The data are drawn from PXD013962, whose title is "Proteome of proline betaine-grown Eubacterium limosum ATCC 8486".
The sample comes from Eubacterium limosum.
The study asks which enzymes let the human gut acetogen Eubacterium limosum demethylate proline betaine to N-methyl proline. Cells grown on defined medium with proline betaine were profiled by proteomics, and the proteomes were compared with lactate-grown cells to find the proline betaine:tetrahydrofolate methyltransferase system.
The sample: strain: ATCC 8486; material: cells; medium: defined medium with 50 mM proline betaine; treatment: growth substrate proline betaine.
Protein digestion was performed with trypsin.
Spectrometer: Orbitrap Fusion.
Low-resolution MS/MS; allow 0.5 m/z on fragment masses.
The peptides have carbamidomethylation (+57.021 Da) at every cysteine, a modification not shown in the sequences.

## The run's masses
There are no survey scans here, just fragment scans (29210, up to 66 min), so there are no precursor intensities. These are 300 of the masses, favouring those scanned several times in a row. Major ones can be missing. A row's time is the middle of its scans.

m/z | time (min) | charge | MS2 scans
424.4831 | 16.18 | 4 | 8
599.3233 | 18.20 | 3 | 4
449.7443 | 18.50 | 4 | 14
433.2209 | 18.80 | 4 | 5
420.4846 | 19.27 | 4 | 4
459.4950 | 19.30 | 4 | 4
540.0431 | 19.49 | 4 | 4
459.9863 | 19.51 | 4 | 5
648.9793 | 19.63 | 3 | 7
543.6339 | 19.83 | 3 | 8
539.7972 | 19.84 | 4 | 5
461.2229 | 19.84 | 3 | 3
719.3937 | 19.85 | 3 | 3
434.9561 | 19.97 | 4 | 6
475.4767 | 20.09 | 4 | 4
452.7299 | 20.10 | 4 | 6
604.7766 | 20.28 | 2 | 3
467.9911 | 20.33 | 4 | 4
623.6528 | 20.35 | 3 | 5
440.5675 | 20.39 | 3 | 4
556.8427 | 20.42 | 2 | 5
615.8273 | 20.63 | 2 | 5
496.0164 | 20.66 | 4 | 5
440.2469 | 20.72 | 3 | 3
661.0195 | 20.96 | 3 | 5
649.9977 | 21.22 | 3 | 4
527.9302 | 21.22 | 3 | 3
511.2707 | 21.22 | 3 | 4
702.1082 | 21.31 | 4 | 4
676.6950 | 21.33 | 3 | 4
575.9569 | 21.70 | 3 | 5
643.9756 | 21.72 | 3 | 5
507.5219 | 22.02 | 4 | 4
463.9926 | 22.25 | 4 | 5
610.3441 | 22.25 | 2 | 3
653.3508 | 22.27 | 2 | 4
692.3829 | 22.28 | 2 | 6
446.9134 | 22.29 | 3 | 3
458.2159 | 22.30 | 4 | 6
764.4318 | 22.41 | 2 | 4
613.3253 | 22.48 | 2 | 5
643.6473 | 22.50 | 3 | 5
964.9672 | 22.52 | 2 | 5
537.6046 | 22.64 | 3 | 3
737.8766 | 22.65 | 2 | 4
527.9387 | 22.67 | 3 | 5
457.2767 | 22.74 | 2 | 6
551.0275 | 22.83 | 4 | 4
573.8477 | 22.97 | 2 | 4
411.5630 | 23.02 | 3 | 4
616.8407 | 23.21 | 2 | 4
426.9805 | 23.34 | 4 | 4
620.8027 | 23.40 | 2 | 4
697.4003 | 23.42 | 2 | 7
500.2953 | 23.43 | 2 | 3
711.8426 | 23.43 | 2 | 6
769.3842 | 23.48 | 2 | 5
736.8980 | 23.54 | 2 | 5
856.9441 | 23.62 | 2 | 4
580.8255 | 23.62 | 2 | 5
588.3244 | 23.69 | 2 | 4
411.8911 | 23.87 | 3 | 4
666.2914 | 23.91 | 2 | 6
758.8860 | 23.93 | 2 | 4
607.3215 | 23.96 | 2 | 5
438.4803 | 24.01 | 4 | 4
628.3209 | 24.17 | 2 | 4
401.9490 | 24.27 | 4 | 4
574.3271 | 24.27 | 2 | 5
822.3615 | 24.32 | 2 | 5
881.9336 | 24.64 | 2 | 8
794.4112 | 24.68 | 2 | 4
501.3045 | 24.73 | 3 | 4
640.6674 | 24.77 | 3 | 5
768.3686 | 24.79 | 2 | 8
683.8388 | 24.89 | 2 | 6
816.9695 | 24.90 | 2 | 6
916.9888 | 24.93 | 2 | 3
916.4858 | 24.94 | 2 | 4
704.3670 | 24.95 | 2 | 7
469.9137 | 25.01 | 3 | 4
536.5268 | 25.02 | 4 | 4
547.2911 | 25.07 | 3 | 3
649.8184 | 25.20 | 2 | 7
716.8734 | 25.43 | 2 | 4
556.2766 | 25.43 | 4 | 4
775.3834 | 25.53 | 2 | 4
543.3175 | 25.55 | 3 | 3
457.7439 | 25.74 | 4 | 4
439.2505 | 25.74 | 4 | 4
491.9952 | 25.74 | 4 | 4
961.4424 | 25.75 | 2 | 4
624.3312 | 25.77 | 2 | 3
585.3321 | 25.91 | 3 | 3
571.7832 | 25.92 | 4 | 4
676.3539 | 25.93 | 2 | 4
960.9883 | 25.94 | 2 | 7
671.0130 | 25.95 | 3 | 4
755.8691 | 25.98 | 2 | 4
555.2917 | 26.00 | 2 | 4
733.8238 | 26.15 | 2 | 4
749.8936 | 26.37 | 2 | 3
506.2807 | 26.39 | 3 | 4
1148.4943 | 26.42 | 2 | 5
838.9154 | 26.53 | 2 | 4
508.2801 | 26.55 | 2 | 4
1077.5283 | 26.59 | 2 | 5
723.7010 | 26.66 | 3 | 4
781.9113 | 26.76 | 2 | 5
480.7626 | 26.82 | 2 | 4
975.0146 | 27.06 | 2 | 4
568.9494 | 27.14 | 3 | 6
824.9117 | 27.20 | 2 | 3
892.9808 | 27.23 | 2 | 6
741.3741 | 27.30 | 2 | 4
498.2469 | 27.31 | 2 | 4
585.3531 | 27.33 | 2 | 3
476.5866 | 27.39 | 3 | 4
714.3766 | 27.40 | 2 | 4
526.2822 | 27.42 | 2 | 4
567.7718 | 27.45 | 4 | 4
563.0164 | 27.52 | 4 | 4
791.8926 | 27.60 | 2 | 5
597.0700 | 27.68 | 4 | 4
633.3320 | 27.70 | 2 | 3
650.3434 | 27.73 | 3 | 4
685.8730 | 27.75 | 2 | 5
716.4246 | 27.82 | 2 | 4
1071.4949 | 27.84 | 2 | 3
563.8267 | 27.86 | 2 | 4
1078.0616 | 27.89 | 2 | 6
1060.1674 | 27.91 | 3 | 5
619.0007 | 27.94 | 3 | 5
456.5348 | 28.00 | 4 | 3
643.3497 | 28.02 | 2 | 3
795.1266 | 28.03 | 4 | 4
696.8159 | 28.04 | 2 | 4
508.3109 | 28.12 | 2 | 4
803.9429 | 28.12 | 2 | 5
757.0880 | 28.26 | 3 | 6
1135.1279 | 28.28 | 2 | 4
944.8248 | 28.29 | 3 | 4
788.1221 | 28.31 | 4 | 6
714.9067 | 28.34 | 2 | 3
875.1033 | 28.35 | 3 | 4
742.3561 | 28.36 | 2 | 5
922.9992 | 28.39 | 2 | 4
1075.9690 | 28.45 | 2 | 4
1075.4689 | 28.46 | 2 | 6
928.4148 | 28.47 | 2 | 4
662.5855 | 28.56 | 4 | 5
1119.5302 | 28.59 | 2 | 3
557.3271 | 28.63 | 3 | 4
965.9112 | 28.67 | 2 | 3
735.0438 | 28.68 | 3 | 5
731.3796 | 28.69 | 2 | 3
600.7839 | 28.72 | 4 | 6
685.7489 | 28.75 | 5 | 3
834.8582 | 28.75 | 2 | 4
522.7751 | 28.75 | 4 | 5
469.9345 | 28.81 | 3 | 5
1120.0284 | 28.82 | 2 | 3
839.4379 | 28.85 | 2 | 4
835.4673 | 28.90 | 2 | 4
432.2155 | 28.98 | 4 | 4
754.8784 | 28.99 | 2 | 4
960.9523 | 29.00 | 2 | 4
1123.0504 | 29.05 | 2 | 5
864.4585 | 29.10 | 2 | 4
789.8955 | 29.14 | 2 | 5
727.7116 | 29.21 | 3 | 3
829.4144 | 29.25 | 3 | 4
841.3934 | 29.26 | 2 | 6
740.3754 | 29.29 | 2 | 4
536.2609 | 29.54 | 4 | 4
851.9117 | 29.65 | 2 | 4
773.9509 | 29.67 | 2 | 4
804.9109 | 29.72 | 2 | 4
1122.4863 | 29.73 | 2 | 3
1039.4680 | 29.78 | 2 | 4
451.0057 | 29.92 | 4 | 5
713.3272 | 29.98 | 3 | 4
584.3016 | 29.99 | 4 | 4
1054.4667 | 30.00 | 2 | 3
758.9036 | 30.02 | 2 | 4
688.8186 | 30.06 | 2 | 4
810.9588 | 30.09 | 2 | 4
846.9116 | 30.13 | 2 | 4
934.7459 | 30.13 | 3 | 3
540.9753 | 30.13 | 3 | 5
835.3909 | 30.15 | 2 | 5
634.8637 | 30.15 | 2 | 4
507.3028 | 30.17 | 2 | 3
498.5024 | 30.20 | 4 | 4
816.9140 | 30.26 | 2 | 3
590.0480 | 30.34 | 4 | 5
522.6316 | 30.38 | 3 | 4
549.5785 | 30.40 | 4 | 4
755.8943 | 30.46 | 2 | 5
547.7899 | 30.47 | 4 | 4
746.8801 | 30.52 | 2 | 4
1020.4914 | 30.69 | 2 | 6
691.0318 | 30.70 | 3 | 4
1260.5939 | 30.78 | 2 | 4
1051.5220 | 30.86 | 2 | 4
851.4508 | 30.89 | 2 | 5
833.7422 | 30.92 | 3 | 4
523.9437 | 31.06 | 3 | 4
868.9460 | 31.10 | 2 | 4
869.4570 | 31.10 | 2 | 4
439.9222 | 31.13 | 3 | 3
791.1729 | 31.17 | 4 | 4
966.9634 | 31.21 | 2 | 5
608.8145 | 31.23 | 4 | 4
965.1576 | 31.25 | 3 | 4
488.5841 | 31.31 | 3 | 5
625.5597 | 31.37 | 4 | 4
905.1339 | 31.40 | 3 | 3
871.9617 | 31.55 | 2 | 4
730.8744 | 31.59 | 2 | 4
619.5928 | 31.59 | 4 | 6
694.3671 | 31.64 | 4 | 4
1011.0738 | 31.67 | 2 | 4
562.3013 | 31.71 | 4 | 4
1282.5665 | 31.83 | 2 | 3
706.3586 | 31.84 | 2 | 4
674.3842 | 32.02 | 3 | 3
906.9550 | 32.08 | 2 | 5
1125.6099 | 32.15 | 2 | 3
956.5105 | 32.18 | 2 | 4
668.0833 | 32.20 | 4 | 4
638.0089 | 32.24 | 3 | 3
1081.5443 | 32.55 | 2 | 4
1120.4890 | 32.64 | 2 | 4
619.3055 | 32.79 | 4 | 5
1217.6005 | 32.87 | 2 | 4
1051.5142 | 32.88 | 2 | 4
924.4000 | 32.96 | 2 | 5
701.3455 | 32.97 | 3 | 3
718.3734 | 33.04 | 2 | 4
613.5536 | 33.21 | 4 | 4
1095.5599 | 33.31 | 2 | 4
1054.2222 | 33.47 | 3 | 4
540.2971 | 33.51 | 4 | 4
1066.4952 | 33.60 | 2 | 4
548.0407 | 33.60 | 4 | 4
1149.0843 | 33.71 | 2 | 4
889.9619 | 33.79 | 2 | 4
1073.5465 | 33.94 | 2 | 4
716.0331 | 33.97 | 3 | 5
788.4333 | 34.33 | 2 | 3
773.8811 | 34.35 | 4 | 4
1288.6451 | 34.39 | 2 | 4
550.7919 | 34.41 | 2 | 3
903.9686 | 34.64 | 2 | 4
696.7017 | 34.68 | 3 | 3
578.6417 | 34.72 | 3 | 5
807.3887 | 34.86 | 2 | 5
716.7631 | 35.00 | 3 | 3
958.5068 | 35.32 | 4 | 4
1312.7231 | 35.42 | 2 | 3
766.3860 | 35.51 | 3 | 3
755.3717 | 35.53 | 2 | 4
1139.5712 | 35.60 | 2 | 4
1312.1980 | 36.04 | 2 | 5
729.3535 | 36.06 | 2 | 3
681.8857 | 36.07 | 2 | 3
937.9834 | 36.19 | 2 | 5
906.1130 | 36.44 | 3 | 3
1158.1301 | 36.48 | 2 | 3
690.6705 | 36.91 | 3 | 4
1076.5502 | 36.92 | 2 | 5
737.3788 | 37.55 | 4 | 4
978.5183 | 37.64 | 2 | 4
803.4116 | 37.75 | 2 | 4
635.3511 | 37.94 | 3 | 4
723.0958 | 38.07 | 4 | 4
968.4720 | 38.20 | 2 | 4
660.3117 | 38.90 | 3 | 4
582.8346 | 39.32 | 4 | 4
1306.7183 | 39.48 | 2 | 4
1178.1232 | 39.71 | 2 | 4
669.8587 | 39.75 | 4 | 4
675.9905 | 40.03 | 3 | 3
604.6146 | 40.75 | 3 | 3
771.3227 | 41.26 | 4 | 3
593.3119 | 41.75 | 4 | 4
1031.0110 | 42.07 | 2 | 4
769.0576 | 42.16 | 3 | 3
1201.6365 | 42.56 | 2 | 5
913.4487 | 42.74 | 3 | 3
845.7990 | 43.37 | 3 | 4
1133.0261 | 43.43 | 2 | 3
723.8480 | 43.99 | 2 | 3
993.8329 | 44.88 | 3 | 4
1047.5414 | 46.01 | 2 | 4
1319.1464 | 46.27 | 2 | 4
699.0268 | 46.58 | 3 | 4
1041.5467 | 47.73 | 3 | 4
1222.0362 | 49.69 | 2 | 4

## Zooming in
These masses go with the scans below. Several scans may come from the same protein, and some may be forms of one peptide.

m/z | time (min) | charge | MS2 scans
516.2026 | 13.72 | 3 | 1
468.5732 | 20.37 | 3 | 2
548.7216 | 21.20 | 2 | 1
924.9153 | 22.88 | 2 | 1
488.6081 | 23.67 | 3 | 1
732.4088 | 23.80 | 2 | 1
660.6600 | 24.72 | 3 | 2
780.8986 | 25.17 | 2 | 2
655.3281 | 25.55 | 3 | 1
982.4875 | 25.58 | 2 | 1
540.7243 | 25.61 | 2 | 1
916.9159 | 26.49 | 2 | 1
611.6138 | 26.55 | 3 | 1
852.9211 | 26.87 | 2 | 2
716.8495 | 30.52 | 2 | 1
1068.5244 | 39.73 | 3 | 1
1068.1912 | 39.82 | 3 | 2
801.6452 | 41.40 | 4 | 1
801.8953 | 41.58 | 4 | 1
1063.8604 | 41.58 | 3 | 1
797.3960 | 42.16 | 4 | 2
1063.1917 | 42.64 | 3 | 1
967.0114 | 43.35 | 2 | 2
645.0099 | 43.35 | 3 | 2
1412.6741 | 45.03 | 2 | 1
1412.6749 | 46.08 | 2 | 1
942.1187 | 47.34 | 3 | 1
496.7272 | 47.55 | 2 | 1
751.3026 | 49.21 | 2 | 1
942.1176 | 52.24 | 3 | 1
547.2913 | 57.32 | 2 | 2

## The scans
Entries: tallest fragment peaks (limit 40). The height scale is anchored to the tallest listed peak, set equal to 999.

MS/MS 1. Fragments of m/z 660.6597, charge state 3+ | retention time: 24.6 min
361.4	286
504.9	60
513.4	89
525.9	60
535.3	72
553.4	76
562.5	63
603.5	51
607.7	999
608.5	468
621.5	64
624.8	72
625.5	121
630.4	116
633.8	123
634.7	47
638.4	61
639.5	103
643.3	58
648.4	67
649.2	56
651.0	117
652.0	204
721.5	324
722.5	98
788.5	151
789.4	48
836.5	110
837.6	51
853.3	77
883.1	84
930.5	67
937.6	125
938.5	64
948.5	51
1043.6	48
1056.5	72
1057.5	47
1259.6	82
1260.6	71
Fragment matches:
y5: 553.4
y7 +PA: 721.5
y7^2+: 361.4
y8 +D: 836.5
y9 +T: 937.6
y10^2+ +I: 525.9
y14^2+: 788.5
b7: 930.5
b8 +I: 1043.6
b10 +TD: 1259.6
b10^2+: 630.4
b5-18: 648.4
b8-18^2+: 513.4
b10-18^2+: 621.5
a5: 638.4
y7 M+1: 722.5
y8 M+1: 837.6
y9 M+1: 938.5
b10 M+1: 1260.6
Likeliest peptide: M[Oxidation]KEFNYTITDPAGIHAR (99%)

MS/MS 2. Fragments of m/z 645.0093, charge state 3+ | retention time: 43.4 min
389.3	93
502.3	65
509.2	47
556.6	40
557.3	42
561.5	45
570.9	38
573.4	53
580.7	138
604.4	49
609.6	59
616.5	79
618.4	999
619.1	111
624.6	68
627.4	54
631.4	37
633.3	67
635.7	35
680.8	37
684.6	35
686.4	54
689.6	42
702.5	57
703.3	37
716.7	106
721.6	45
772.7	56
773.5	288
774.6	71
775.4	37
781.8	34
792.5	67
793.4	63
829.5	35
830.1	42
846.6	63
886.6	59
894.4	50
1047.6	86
Fragment matches:
y3 +IEK: 389.3
y4 +L: 502.3
y5 +A: 573.4
y6 +E: 702.5
y7 +A: 773.5
y8 +I: 886.6
y11^2+ +FDV: 624.6
b5: 557.3
b6 +E: 686.4
b9 +FDV: 1047.6
b10^2+ +I: 580.7
b13^2+ +AEA: 716.7
b15^2+ +LI: 829.5
y7 M+1: 774.6
Likeliest peptide: SNELLEFDVIAEALIEK (99%)

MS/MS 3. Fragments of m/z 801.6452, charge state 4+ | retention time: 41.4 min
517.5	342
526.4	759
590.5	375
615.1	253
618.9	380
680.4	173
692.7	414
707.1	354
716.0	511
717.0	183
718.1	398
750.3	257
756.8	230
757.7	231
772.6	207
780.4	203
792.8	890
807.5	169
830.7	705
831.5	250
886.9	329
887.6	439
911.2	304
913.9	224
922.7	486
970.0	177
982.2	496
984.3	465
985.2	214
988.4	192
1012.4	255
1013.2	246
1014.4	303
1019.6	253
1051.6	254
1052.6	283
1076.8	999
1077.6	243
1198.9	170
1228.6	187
Fragment matches:
y6: 750.3
y7 +G: 807.5
y9 +PF: 1051.6
y9^2+: 526.4
y10^2+ +K: 590.5
y11^2+ +G: 618.9
y13^2+ +EF: 756.8
y14^2+ +M[Oxidation]: 830.7
y15^2+ +L: 886.9
y16^2+ +A: 922.7
y17^2+ +M: 988.4
y18^2+ +E: 1052.6
b11: 1228.6
b11^2+: 615.1
b12^2+ +M: 680.4
b13^2+ +A: 716.0
b14^2+ +L: 772.6
b17^2+ +M[Oxidation]EF: 984.3
b18^2+ +G: 1012.4
b19^2+ +K: 1076.8
b19^3+: 718.1
b21^2+ +PF: 1198.9
Likeliest peptide: ETYALAHELAEMALM[Oxidation]EFGKPFGTQNFLK as its M+1 isotope (98%)

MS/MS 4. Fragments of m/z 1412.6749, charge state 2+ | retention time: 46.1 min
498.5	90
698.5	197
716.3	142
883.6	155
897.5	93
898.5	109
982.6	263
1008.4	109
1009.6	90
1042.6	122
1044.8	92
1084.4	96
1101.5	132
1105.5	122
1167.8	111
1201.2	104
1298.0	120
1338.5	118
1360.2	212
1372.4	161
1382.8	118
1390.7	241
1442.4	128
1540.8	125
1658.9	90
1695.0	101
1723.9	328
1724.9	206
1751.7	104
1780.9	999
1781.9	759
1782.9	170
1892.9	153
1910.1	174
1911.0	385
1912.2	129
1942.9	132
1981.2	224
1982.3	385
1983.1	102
Fragment matches:
y7: 883.6
y8 +V: 982.6
y12: 1382.8
y15 +PDE: 1723.9
y16 +G: 1780.9
y17 +E: 1910.1
y18 +A: 1981.2
b7: 716.3
b10 +QAE: 1044.8
b11 +G: 1101.5
b14 +PDE: 1442.4
b16 +DT: 1658.9
y17-17: 1892.9
b7-18: 698.5
b9-18: 897.5
b9-17: 898.5
b11-17: 1084.4
b15-17: 1540.8
y15 M+1: 1724.9
y16 M+1: 1781.9
Likeliest peptide: N[Deamidated]GETITVQAEGPDEDTAIVELEAFFK (75%)

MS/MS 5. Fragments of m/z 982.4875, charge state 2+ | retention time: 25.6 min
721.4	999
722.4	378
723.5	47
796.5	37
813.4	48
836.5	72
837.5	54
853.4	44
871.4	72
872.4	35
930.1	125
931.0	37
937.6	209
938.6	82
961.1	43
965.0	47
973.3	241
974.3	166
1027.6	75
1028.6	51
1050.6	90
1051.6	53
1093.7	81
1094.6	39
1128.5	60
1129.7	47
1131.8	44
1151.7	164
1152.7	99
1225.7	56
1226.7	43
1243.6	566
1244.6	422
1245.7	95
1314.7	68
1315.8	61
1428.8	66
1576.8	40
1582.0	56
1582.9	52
Relative to scan 1, this peptide measures about 16.00 Da lighter. Shared peaks include that scan's y7, y8 and y9. Shifted by that mass: that scan's b8 to 1027.6, b10 to 1243.6.
Fragment matches:
y7: 721.4
y8 +D: 836.5
y9 +T: 937.6
y10 +I: 1050.6
y11 +T: 1151.7
y12 +Y: 1314.7
y13 +N: 1428.8
b6: 813.4
b8 +TI: 1027.6
b9 +T: 1128.5
b10 +D: 1243.6
b14: 1582.0
b6-17: 796.5
b10-18: 1225.7
prec-18^2+: 973.3
y7 M+1: 722.4
y9 M+1: 938.6
b8 M+1: 1028.6
y10 M+1: 1051.6
y11 M+1: 1152.7
b10 M+1: 1244.6
y12 M+1: 1315.8
b14 M+1: 1582.9
Likeliest peptide: MKEFNYTITDPAGIHAR (99%)

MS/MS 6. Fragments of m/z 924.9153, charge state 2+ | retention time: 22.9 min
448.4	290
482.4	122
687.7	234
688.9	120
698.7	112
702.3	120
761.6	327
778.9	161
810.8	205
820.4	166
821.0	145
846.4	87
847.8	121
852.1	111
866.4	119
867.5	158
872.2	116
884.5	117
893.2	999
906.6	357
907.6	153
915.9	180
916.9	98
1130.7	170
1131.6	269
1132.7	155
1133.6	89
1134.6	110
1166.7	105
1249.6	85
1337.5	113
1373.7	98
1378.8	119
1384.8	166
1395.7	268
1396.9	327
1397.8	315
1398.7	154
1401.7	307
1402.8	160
Fragment matches:
y4: 448.4
y8: 866.4
y10 +YH: 1166.7
y12 +AM[Oxidation]: 1384.8
y13^2+ +H: 761.6
y15^2+ +IV: 867.5
b7: 846.4
b12: 1401.7
b15^2+ +GPF: 852.1
prec-18^2+: 915.9
b12 M+1: 1402.8
Likeliest peptide: DIVHAM[Oxidation]YHSSEDGPFK (99%)

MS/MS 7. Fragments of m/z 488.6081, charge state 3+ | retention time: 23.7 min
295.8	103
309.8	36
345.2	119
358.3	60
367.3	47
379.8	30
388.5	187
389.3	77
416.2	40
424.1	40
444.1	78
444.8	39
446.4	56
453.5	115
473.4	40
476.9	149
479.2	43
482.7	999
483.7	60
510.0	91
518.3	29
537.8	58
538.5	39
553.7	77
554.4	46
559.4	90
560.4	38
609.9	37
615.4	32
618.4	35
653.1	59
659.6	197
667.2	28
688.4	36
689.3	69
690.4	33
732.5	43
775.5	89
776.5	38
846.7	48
Fragment matches:
y4: 446.4
y5 +I: 559.4
y6 +E: 688.4
y7 +S: 775.5
y7^2+: 388.5
y8 +A: 846.7
b3 +KTQ: 358.3
b5 +PY: 618.4
b6 +A: 689.3
b8^2+ +SE: 453.5
b9^2+ +I: 510.0
b6^2+ or y6^2+: 345.2
b12^2+ or y12-18^2+: 659.6
prec-18^3+: 482.7
y5 M+1: 560.4
b6 M+1: 690.4
Likeliest peptide: KTQPYASEISLVK (99%)

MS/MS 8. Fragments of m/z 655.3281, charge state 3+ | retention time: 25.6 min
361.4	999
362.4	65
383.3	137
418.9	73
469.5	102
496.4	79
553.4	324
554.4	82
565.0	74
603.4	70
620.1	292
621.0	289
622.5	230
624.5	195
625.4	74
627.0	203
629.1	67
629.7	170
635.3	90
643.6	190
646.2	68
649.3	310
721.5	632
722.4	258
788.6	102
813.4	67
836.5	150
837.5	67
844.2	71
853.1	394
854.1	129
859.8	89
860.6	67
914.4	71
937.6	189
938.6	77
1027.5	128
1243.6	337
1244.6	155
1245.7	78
Same neutral mass as scan 5, in a different charge state and at about the same time. Shared peaks include that scan's b6, b8, b10, y7, y8 and y9.
Fragment matches:
y3 +HAR: 383.3
y4 +I: 496.4
y5 +G: 553.4
y6 +A: 624.5
y7 +P: 721.5
y8 +D: 836.5
y8^2+: 418.9
y9 +T: 937.6
y9^2+: 469.5
y14^2+: 788.6
y15^2+ +E: 853.1
b6: 813.4
b7 +T: 914.4
b8 +I: 1027.5
b9^2+ +T: 565.0
b10 +D: 1243.6
b10^2+: 622.5
b15^2+: 859.8
y7^2+ or a3: 361.4
prec-18^3+: 649.3
y5 M+1: 554.4
y6 M+1: 625.4
y7 M+1: 722.4
y8 M+1: 837.5
y9 M+1: 938.6
b10 M+1: 1244.6
Likeliest peptide: MKEFNYTITDPAGIHAR (99%)

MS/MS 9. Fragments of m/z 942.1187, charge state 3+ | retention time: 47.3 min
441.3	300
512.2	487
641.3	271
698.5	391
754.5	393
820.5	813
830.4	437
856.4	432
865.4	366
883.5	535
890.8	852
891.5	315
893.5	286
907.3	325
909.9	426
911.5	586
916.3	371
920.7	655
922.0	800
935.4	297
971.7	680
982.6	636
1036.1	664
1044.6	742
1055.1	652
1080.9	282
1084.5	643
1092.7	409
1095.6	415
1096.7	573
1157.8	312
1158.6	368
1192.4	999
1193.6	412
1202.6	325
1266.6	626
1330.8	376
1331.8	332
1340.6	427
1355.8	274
Fragment matches:
y3 +FFK: 441.3
y4 +A: 512.2
y5 +E: 641.3
y6 +L: 754.5
y7 +E: 883.5
y8 +V: 982.6
y9 +I: 1095.6
y16^2+: 890.8
y19^2+ +QAE: 1055.1
b10: 1044.6
b17^2+: 865.4
b18^2+ +I: 922.0
b19^2+ +V: 971.7
b20^2+ +E: 1036.1
b21^2+ +L: 1092.7
b23^2+ +EA: 1192.4
b17-18^2+: 856.4
b25-18^2+: 1330.8
Likeliest peptide: N[Deamidated]GETITVQAEGPDEDTAIVELEAFFK (90%)

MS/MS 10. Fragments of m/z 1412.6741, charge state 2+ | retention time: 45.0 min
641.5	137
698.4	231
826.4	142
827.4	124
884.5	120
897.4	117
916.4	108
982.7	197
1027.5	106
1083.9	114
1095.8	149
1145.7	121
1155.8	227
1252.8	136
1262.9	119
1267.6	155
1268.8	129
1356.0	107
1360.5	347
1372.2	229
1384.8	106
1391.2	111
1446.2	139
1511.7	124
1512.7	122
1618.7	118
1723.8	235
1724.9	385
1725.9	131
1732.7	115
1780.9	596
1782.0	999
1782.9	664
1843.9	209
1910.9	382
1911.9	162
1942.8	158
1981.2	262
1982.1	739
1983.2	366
Same neutral mass as scan 9, at another charge, but 2 min earlier. Shared peaks include that scan's y5, y8 and y9.
Fragment matches:
y5: 641.5
y8 +VEL: 982.7
y9 +I: 1095.8
y11 +TA: 1267.6
y13 +ED: 1511.7
y15 +PD: 1723.8
y16 +G: 1780.9
y18 +AE: 1981.2
b7-18: 698.4
b8-18: 826.4
b9-18: 897.4
b10-17: 1027.5
y13 M+1: 1512.7
Likeliest peptide: N[Deamidated]GETITVQAEGPDEDTAIVELEAFFK (65%); else NGETITVQ[Deamidated]AEGPDEDTAIVELEAFFK (20%)

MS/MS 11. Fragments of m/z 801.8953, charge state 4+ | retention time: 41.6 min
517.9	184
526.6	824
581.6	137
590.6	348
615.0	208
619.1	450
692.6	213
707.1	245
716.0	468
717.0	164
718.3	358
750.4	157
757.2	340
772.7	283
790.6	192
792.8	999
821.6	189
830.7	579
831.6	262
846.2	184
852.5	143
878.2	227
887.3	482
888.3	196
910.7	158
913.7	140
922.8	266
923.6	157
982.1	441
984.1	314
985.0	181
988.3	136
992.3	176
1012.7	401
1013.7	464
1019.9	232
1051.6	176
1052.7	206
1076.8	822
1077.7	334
Fragment matches:
y6: 750.4
y9 +PFG: 1051.6
y9^2+: 526.6
y10^2+ +K: 590.6
y11^2+ +G: 619.1
y12^2+ +F: 692.6
y13^2+ +E: 757.2
y14^2+ +M[Oxidation]: 830.7
y15^2+ +L: 887.3
y16^2+ +A: 922.8
y17^2+ +M: 988.3
y18^2+ +E: 1052.7
b11^2+: 615.0
b13^2+ +MA: 716.0
b14^2+ +L: 772.7
b16^2+ +M[Oxidation]E: 910.7
b17^2+ +F: 984.1
b18^2+ +G: 1012.7
b19^2+ +K: 1076.8
b19^3+: 718.3
b26^3+: 982.1
y14-18^2+: 821.6
y24^3+ or y16-18^2+: 913.7
Likeliest peptide: ETYALAHELAEMALM[Oxidation]EFGKPFGTQNFLK as its M+2 isotope (95%)

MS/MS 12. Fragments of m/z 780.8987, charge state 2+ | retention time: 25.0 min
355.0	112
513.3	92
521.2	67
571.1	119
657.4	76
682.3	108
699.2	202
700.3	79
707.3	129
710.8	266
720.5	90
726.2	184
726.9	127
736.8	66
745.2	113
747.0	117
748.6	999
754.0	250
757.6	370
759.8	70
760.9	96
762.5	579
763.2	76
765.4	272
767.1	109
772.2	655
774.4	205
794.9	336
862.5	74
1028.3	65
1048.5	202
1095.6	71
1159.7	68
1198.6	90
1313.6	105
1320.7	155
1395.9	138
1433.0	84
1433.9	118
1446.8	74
Fragment matches:
y8: 862.5
y9 +W: 1048.5
b5: 513.3
b6 +W: 699.2
b11: 1198.6
b12 +D: 1313.6
b12^2+: 657.4
y10-18: 1159.7
b6-17: 682.3
prec-18^2+: 772.2
b6 M+1: 700.3
Likeliest peptide: KIAAEWGIEEADTK (90%)

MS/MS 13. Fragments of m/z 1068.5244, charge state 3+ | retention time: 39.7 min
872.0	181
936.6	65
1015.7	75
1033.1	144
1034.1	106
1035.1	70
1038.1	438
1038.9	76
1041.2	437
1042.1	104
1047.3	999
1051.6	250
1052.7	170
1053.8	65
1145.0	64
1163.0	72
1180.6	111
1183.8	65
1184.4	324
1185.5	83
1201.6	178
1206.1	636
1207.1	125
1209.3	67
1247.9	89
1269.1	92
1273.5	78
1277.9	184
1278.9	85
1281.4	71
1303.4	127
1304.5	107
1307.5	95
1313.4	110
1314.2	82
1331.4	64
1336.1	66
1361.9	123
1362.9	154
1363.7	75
Fragment matches:
y9: 1051.6
y21^2+: 1209.3
y23^2+ +AH: 1313.4
y8-18: 936.6
y22^2+ or b23^2+: 1277.9
Likeliest peptide: ETYALAHELAEMALM[Oxidation]EFGKPFGTQNFLK as its M+1 isotope (30%); else ETYALAHELAEM[Oxidation]ALMEFGKPFGTQNFLK as its M+1 isotope (25%)
The peaks do not settle the modification site.

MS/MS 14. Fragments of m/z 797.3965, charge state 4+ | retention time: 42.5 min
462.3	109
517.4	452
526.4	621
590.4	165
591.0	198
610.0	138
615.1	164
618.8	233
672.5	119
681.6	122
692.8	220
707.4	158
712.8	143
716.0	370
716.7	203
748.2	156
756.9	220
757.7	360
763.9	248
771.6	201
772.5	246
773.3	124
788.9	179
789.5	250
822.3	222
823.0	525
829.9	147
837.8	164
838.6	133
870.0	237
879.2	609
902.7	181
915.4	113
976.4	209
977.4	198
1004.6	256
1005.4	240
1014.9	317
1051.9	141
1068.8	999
Fragment matches:
y9^2+: 526.4
y10^2+ +K: 590.4
y11^2+ +G: 618.8
y13^2+ +EF: 756.9
y14^2+ +M: 822.3
y15^2+ +L: 879.2
b8: 915.4
b11^2+ +LAE: 615.1
b13^2+ +MA: 716.0
b14^2+ +L: 772.5
b15^2+ +M: 837.8
b16^2+ +E: 902.7
b18^2+ +FG: 1004.6
b19^2+ +K: 1068.8
Likeliest peptide: ETYALAHELAEMALMEFGKPFGTQNFLK (90%)

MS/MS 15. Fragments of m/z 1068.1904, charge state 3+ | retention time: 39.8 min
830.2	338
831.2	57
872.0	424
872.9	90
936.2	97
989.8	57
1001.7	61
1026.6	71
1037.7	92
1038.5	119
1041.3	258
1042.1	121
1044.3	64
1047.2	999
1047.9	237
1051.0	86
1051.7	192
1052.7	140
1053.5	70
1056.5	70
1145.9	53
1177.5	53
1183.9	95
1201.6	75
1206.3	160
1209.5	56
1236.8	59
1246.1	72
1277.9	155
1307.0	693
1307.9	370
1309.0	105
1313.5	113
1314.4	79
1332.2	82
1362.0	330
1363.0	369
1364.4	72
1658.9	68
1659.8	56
Fragment matches:
y9: 1051.7
y11 +GK: 1236.8
y14^2+ +M[Oxidation]EF: 830.2
y21^2+: 1209.5
y23^2+ +AH: 1313.5
y22^2+ or b23^2+: 1277.9
Likeliest peptide: ETYALAHELAEMALM[Oxidation]EFGKPFGTQNFLK (75%); else ETYALAHELAEM[Oxidation]ALMEFGKPFGTQNFLK (15%)
The peaks do not settle the modification site.

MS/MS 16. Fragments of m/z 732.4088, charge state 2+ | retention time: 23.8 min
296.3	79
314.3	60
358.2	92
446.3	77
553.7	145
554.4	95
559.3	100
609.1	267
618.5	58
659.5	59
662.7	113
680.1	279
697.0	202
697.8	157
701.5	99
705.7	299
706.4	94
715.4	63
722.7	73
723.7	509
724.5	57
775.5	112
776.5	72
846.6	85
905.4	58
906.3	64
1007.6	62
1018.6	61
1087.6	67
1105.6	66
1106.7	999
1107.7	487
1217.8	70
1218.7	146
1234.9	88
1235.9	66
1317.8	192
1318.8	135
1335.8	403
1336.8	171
The same neutral mass as scan 7, at another charge and at about the same time. Recurring here: scan 7's b3, b5, y4, y5, y7 and y8.
Fragment matches:
y4: 446.3
y5 +I: 559.3
y7 +SE: 775.5
y8 +A: 846.6
y10 +PY: 1106.7
y11 +Q: 1234.9
y12 +T: 1335.8
b3 +KTQ: 358.2
b5 +PY: 618.5
b7 +AS: 776.5
b8 +E: 905.4
b9 +I: 1018.6
b10 +S: 1105.6
b11 +L: 1218.7
b12 +V: 1317.8
y11-17: 1217.8
y11-18^2+: 609.1
b10-18: 1087.6
y10^2+ or b10^2+: 553.7
prec-18^2+: 723.7
y10 M+1: 1107.7
y11 M+1: 1235.9
y12 M+1: 1336.8
Likeliest peptide: KTQPYASEISLVK (99%)

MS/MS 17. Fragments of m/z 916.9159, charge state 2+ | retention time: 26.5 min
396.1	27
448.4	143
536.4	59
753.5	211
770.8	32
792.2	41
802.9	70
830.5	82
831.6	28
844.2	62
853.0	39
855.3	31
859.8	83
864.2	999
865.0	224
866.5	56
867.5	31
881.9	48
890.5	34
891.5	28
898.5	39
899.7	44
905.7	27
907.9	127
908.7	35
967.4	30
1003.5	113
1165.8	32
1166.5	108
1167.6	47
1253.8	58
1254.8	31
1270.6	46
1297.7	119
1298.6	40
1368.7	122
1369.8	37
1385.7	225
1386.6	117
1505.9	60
Relative to scan 6, the neutral mass is about 16.00 Da lighter. Shared peaks include that scan's y4, y8 and y10. Moved by the same mass, divided by the ion's charge: scan 6's b7 to 830.5, b12 to 1385.7, y12 to 1368.7, y13^2+ to 753.5, y15^2+ to 859.8.
Fragment matches:
y4: 448.4
y8: 866.5
y9 +H: 1003.5
y10 +Y: 1166.5
y11 +M: 1297.7
y12 +A: 1368.7
y13 +H: 1505.9
y13^2+: 753.5
y14^2+ +V: 802.9
y15^2+ +I: 859.8
b5: 536.4
b7 +MY: 830.5
b8 +H: 967.4
b11 +SSE: 1270.6
b12 +D: 1385.7
prec-18^2+: 907.9
b7 M+1: 831.6
y8 M+1: 867.5
y10 M+1: 1167.6
y11 M+1: 1298.6
y12 M+1: 1369.8
b12 M+1: 1386.6
Likeliest peptide: DIVHAMYHSSEDGPFK (99%)

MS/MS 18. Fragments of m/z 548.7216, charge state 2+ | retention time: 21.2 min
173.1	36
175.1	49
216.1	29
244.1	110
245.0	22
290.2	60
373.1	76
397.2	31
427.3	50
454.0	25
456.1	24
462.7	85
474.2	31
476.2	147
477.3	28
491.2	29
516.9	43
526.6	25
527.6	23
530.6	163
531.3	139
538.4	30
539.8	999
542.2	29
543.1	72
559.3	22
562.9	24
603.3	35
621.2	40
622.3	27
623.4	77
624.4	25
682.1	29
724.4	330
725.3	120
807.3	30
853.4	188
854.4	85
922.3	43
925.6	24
Fragment matches:
y1 +R: 175.1
y2 +D: 290.2
y3 +W: 476.2
y4 +M[Oxidation]: 623.4
y5 +T: 724.4
y6 +E: 853.4
y6^2+: 427.3
y7^2+ +A: 462.7
y8^2+ +G: 491.2
b2 +DG: 173.1
b3 +A: 244.1
b4 +E: 373.1
b5 +T: 474.2
b6 +M[Oxidation]: 621.2
b7 +W: 807.3
b8 +D: 922.3
b5-18: 456.1
b6-18: 603.3
a3: 216.1
prec-18^2+: 539.8
y3 M+1: 477.3
y4 M+1: 624.4
y5 M+1: 725.3
y6 M+1: 854.4
Likeliest peptide: DGAETM[Oxidation]WDR (99%)

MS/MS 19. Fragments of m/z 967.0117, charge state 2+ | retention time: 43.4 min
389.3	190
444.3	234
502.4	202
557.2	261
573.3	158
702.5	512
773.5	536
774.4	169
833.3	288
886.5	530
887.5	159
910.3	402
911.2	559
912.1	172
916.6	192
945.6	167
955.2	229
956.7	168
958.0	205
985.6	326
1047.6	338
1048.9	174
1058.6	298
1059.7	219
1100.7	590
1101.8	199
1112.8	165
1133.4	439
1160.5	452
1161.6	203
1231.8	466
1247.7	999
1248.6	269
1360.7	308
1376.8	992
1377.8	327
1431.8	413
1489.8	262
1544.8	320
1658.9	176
Same neutral mass as scan 2, at another charge and at about the same time. The peaks in common include scan 2's b5, b9, y3, y4, y5, y6, y7 and y8.
Fragment matches:
y3 +IEK: 389.3
y4 +L: 502.4
y5 +A: 573.3
y6 +E: 702.5
y7 +A: 773.5
y8 +I: 886.5
y9 +V: 985.6
y10 +D: 1100.7
y11 +F: 1247.7
y12 +E: 1376.8
y13 +L: 1489.8
b4: 444.3
b5 +L: 557.2
b7 +EF: 833.3
b9 +DV: 1047.6
b10 +I: 1160.5
b12 +AE: 1360.7
b13 +A: 1431.8
b14 +L: 1544.8
prec-18^2+: 958.0
y7 M+1: 774.4
y8 M+1: 887.5
y10 M+1: 1101.8
b10 M+1: 1161.6
y11 M+1: 1248.6
y12 M+1: 1377.8
Likeliest peptide: SNELLEFDVIAEALIEK (99%)

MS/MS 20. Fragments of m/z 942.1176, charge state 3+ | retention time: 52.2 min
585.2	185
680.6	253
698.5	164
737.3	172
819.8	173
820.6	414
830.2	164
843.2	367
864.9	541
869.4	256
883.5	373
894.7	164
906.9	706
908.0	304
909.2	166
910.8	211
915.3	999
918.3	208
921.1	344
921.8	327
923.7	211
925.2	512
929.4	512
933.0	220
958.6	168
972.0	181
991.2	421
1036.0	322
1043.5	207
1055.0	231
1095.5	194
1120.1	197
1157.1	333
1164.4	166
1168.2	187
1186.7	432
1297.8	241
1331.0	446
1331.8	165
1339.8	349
Fragment matches:
y7: 883.5
y9 +IV: 1095.5
y18^2+: 991.2
y19^2+ +Q: 1055.0
b9: 915.3
b16^2+: 830.2
b18^2+ +AI: 921.8
b20^2+ +VE: 1036.0
b22^2+ +LE: 1157.1
b25^2+ +AFF: 1339.8
b7-18: 698.5
Likeliest peptide: N[Deamidated]GETITVQAEGPDEDTAIVELEAFFK (45%)

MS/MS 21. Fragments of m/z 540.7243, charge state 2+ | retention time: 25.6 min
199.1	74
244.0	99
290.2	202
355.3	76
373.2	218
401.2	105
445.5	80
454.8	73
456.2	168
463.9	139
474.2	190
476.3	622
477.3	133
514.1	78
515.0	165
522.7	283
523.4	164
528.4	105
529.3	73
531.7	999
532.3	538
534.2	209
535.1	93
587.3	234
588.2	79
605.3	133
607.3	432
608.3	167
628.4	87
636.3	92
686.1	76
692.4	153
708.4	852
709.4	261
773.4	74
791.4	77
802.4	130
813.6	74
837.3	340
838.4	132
Against scan 18, the neutral mass is about 15.99 Da lighter. Shared peaks include that scan's b3, b4, b5, y2 and y3. Moved by the same mass: that scan's b6 to 605.3, b7 to 791.4, y4 to 607.3, y5 to 708.4, y6 to 837.3.
Fragment matches:
y2 +DR: 290.2
y3 +W: 476.3
y4 +M: 607.3
y5 +T: 708.4
y6 +E: 837.3
y7^2+ +A: 454.8
b3 +DGA: 244.0
b4 +E: 373.2
b5 +T: 474.2
b6 +M: 605.3
b7 +W: 791.4
b4-18: 355.3
b5-18: 456.2
b6-18: 587.3
b7-18: 773.4
prec-18^2+: 531.7
y3 M+1: 477.3
b6-18 M+1: 588.2
y4 M+1: 608.3
y5 M+1: 709.4
y6 M+1: 838.4
Likeliest peptide: DGAETMWDR (99%)

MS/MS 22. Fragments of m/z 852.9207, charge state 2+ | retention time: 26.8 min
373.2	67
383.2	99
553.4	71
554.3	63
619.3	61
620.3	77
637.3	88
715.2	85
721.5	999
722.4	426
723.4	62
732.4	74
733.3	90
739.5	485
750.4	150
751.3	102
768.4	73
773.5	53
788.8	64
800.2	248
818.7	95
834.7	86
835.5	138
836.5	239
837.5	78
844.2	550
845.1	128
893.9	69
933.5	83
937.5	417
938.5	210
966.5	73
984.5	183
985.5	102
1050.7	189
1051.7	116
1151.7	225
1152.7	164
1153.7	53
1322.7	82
Compared with scan 5, the neutral mass is about 259.13 Da lighter. Recurring here: that scan's y7, y8, y9, y10 and y11. Shifted by that mass: scan 5's b6 to 554.3 (b4 here), b8 to 768.4 (b6 here), b10 to 984.5 (b8 here), b14 to 1322.7 (b12 here).
Fragment matches:
y3 +HAR: 383.2
y5 +GI: 553.4
y7 +PA: 721.5
y8 +D: 836.5
y9 +T: 937.5
y10 +I: 1050.7
y11 +T: 1151.7
y13^2+ +NY: 715.2
b4: 554.3
b6 +TI: 768.4
b8 +TD: 984.5
b12: 1322.7
b3-18: 373.2
b5-18: 637.3
b6-18: 750.4
b8-18: 966.5
prec-18^2+: 844.2
y7 M+1: 722.4
y8 M+1: 837.5
y9 M+1: 938.5
b8 M+1: 985.5
y10 M+1: 1051.7
y11 M+1: 1152.7
Likeliest peptide: EFNYTITDPAGIHAR (99%)

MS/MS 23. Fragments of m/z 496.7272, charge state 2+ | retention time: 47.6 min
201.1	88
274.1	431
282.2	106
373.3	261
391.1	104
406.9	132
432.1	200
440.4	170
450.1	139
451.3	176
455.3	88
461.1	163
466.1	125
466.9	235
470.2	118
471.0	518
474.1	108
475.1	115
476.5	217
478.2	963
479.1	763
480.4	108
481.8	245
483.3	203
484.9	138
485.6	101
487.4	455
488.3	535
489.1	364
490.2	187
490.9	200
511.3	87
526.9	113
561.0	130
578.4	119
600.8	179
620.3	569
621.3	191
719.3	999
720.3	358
Fragment matches:
y3 +PCR: 432.1
y5 +MG: 620.3
y6 +V: 719.3
y7^2+ +C: 440.4
b2 +IC: 274.1
b3 +V: 373.3
b5 +MG: 561.0
prec-18^2+: 487.4
y5 M+1: 621.3
y6 M+1: 720.3
Likeliest peptide: ICVMGPCR (99%)

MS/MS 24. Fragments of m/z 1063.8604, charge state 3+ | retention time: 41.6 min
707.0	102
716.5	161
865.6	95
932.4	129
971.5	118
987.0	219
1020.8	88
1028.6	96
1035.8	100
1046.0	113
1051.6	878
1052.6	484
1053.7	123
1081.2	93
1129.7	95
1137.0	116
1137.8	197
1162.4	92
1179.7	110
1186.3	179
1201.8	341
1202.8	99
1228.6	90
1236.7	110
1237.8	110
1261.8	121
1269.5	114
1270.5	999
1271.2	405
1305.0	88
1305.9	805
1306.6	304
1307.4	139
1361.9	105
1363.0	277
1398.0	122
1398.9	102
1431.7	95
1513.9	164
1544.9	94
Fragment matches:
y9: 1051.6
y10 +K: 1179.7
y11 +G: 1236.7
y20^2+: 1137.0
y23^2+ +AHE: 1305.0
y24^2+ +L: 1361.9
b9: 1028.6
b11 +AE: 1228.6
b23^2+ or y22^2+: 1269.5
y9 M+1: 1052.6
Likeliest peptide: ETYALAHELAEMALMEFGKPFGTQNFLK as its M+3 isotope (55%); else ETYALAHELAEMALMEFGKPFGTQN[Deamidated]FLK as its M+2 isotope (25%); else ETYALAHELAEMALMEFGKPFGTQ[Deamidated]NFLK as its M+2 isotope (5%)
The 1 Da shift has two readings: isotope or deamidation.

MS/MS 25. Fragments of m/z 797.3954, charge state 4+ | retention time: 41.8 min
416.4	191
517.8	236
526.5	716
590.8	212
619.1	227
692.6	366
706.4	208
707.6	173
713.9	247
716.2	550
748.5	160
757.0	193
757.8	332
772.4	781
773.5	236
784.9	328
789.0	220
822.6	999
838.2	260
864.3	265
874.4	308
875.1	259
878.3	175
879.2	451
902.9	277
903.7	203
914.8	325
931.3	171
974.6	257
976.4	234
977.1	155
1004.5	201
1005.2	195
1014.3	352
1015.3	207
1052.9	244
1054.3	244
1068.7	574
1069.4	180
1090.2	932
Same precursor as scan 14. Shared peaks include scan 14's b15^2+, b18^2+, b19^2+, y9^2+, y11^2+, y13^2+, y14^2+ and y15^2+.
Fragment matches:
y9^2+: 526.5
y11^2+ +GK: 619.1
y12^2+ +F: 692.6
y13^2+ +E: 757.0
y14^2+ +M: 822.6
y15^2+ +L: 879.2
y16^2+ +A: 914.8
b13^2+: 716.2
b14^2+ +L: 772.4
b15^2+ +M: 838.2
b18^2+ +EFG: 1004.5
b19^2+ +K: 1068.7
b27^3+: 1014.3
Likeliest peptide: ETYALAHELAEMALMEFGKPFGTQNFLK (90%)

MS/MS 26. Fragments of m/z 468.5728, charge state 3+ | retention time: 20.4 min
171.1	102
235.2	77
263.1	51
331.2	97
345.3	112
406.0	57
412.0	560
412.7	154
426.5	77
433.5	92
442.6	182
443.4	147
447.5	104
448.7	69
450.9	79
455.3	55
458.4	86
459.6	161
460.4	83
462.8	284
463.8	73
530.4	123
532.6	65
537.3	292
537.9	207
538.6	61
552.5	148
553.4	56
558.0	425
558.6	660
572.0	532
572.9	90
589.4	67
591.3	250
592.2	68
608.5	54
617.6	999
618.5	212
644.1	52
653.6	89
Fragment matches:
y3 +VAR: 345.3
y4 +I: 458.4
y10^2+: 537.3
y11^2+ +C: 617.6
y11^3+: 412.0
b2 +GI: 171.1
b3 +C: 331.2
b10^2+: 530.4
y11-18^2+: 608.5
prec-18^3+: 462.8
Likeliest peptide: GICGADRDTIVAR (90%)

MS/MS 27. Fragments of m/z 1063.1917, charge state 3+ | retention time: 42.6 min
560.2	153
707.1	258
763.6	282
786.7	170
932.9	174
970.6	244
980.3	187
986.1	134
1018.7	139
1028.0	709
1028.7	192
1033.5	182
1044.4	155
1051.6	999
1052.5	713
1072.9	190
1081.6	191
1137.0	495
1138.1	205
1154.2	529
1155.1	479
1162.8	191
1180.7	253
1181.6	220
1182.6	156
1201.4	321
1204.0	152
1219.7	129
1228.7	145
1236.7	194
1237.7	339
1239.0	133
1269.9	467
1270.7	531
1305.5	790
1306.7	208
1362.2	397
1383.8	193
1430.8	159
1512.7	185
Fragment matches:
y9: 1051.6
y11 +GK: 1236.7
y12 +F: 1383.8
y13 +E: 1512.7
y17^2+: 980.3
y18^2+ +E: 1044.4
y20^2+ +LA: 1137.0
y21^2+ +E: 1201.4
y23^2+ +AH: 1305.5
b7: 786.7
b9 +EL: 1028.7
b11 +AE: 1228.7
b13 +MA: 1430.8
y9-18: 1033.5
b5-18: 560.2
b10-18: 1081.6
b14-18^2+: 763.6
y22^2+ or b23^2+: 1269.9
y9 M+1: 1052.5
Likeliest peptide: ETYALAHELAEMALMEFGKPFGTQNFLK as its M+1 isotope (85%)

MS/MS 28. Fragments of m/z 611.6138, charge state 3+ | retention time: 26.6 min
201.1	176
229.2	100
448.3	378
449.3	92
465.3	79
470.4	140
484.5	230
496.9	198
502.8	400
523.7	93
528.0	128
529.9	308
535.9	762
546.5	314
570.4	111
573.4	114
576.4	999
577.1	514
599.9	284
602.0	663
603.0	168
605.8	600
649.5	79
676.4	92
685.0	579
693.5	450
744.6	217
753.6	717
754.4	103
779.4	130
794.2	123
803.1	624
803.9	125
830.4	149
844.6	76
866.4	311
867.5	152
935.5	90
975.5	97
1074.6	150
Same neutral mass as scan 17, in a different charge state and at about the same time. Shared peaks include scan 17's b7, y4, y8, y13^2+ and y14^2+.
Fragment matches:
y4: 448.3
y7 +SED: 779.4
y8 +S: 866.4
y11^2+ +MYH: 649.5
y12^2+ +A: 685.0
y13^2+ +H: 753.6
y14^2+ +V: 803.1
y14^3+: 535.9
y15^3+ +I: 573.4
b2 +DI: 229.2
b4 +VH: 465.3
b7 +AMY: 830.4
b8^2+ +H: 484.5
b9^2+ +S: 528.0
b12^2+ +SED: 693.5
a2: 201.1
prec-18^3+: 605.8
y4 M+1: 449.3
y8 M+1: 867.5
Likeliest peptide: DIVHAMYHSSEDGPFK (99%)

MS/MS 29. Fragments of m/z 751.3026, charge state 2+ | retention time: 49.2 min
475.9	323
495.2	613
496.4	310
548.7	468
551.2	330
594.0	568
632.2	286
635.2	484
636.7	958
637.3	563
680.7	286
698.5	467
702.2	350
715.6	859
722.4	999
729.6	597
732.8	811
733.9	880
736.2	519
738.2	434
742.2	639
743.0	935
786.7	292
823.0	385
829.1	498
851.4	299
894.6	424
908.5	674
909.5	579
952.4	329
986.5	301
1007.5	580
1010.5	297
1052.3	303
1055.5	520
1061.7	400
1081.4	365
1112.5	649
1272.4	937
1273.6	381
Fragment matches:
y3 +CCR: 495.2
y6 +GGI: 722.4
y7 +E: 851.4
y8 +G: 908.5
y9 +F: 1055.5
y10 +G: 1112.5
y11 +C: 1272.4
b10: 1007.5
prec-18^2+: 742.2
y11 M+1: 1273.6
Likeliest peptide: TQCGFGEGGICCR (99%)

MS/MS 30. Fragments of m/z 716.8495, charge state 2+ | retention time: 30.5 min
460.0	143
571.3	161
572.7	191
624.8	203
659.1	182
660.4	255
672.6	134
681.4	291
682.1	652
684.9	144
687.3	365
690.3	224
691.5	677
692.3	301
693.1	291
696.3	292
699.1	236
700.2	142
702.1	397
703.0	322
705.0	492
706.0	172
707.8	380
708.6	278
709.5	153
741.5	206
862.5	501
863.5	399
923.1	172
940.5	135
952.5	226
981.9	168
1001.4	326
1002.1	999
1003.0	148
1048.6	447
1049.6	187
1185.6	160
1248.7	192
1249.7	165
Against scan 12, the neutral mass is about 128.10 Da lighter. The peaks in common include scan 12's y8 and y9. Moved by the same mass: scan 12's b6 to 571.3 (b5 here), b12 to 1185.6 (b11 here).
Fragment matches:
y6: 692.3
y8 +GI: 862.5
y9 +W: 1048.6
y11 +AE: 1248.7
y11^2+: 624.8
y12^2+ +A: 660.4
b5: 571.3
b7 +GI: 741.5
b11: 1185.6
prec-18^2+: 707.8
y9 M+1: 1049.6
y11 M+1: 1249.7
Likeliest peptide: IAAEWGIEEADTK (99%)

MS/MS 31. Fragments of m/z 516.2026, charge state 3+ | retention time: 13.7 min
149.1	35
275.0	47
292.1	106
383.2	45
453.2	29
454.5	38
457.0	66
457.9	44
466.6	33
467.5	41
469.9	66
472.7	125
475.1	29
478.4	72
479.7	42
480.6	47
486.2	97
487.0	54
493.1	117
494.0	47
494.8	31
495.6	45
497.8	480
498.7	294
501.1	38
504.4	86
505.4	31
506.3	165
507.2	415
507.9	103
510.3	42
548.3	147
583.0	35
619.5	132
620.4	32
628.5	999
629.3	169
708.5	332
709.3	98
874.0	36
Fragment matches:
y3 +HAR: 383.2
y11^2+: 548.3
y12^2+ +C: 628.5
y13^2+ +C: 708.5
b2 +MC: 292.1
b11^2+: 583.0
y12-18^2+: 619.5
y13^3+ or b9-18^2+: 472.7
prec-18^3+: 510.3
Likeliest peptide: MCCGGTSAHSDHAR (90%)

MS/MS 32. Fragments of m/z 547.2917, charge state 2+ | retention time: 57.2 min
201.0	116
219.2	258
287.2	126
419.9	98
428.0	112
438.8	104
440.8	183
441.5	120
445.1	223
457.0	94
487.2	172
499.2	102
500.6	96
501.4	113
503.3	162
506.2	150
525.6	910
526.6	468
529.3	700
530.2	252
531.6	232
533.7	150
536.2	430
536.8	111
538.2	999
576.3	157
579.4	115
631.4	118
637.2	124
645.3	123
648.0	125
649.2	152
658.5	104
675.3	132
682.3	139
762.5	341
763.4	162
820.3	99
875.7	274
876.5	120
Fragment matches:
y5: 445.1
y6 +M: 576.3
y7 +V: 675.3
y8 +S: 762.5
y9 +L: 875.7
b2 +SM: 219.2
b6: 649.2
b6-18: 631.4
b2-18 or y2-17: 201.0
prec-18^2+: 538.2
y8 M+1: 763.4
Likeliest peptide: SMLSVMGLGAK (99%)

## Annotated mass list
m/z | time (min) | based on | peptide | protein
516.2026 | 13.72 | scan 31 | MCCGGTSAHSDHAR | cooS
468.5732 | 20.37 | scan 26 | GICGADRDTIVAR | cooS
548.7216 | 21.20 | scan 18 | DGAETM[Oxidation]WDR | cooS
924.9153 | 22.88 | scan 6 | DIVHAM[Oxidation]YHSSEDGPFK | cooS
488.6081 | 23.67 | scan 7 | KTQPYASEISLVK | HPr family phosphocarrier protein (A0AAC9W3T3)
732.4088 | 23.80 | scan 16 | KTQPYASEISLVK | HPr family phosphocarrier protein (A0AAC9W3T3)
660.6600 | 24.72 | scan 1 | M[Oxidation]KEFNYTITDPAGIHAR | HPr family phosphocarrier protein (A0AAC9W3T3)
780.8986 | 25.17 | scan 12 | KIAAEWGIEEADTK | cooS
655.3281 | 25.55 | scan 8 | MKEFNYTITDPAGIHAR | HPr family phosphocarrier protein (A0AAC9W3T3)
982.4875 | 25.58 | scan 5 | MKEFNYTITDPAGIHAR | HPr family phosphocarrier protein (A0AAC9W3T3)
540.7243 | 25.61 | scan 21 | DGAETMWDR | cooS
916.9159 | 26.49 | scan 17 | DIVHAMYHSSEDGPFK | cooS
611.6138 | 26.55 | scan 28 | DIVHAMYHSSEDGPFK | cooS
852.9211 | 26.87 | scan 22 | EFNYTITDPAGIHAR | HPr family phosphocarrier protein (A0AAC9W3T3)
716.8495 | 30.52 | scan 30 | IAAEWGIEEADTK | cooS
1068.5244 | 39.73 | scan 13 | ETYALAHELAEMALM[Oxidation]EFGKPFGTQNFLK as its M+1 isotope (only a guess) | cooS, if the peptide is right
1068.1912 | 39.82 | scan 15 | ETYALAHELAEMALM[Oxidation]EFGKPFGTQNFLK (site uncertain) | cooS
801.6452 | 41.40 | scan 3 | ETYALAHELAEMALM[Oxidation]EFGKPFGTQNFLK as its M+1 isotope | cooS
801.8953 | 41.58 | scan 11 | ETYALAHELAEMALM[Oxidation]EFGKPFGTQNFLK as its M+2 isotope | cooS
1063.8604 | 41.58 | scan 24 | ETYALAHELAEMALMEFGKPFGTQNFLK as its M+3 isotope (uncertain) | cooS
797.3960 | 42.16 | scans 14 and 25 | ETYALAHELAEMALMEFGKPFGTQNFLK | cooS
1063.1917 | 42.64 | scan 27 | ETYALAHELAEMALMEFGKPFGTQNFLK as its M+1 isotope | cooS
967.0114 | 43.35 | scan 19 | SNELLEFDVIAEALIEK | cooS
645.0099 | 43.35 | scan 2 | SNELLEFDVIAEALIEK | cooS
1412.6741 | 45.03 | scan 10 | N[Deamidated]GETITVQAEGPDEDTAIVELEAFFK (uncertain) | HPr family phosphocarrier protein (A0AAC9W3T3)
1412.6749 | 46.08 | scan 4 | N[Deamidated]GETITVQAEGPDEDTAIVELEAFFK (uncertain) | HPr family phosphocarrier protein (A0AAC9W3T3), if the peptide is right
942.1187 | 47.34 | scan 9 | N[Deamidated]GETITVQAEGPDEDTAIVELEAFFK | HPr family phosphocarrier protein (A0AAC9W3T3)
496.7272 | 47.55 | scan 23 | ICVMGPCR | cooS
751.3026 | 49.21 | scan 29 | TQCGFGEGGICCR | cooS
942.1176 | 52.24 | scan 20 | N[Deamidated]GETITVQAEGPDEDTAIVELEAFFK (only a guess) | HPr family phosphocarrier protein (A0AAC9W3T3), if the peptide is right
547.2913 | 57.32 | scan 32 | SMLSVMGLGAK | HPr family phosphocarrier protein (A0AAC9W3T3)

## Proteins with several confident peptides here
- Scans 1, 5, 7, 8, 9, 10, 16, 22 and 32: 5 peptides of HPr family phosphocarrier protein (B2M23_13050, A0AAC9W3T3). These scans cover residues 1-17, 25-37 and 46-82 of its 85 residues. Scans 4 and 20 may belong here too.
- Scans 2, 3, 6, 11, 12, 14, 15, 17, 18, 19, 21, 23, 24, 25, 26, 27, 28, 29, 30 and 31: 10 peptides of Carbon monoxide dehydrogenase (cooS, A0AAC9W304). These scans cover residues 2-18, 22-30, 36-56, 68-80, 85-114 and 123-164 of its 631 residues. Scan 13 may belong here too.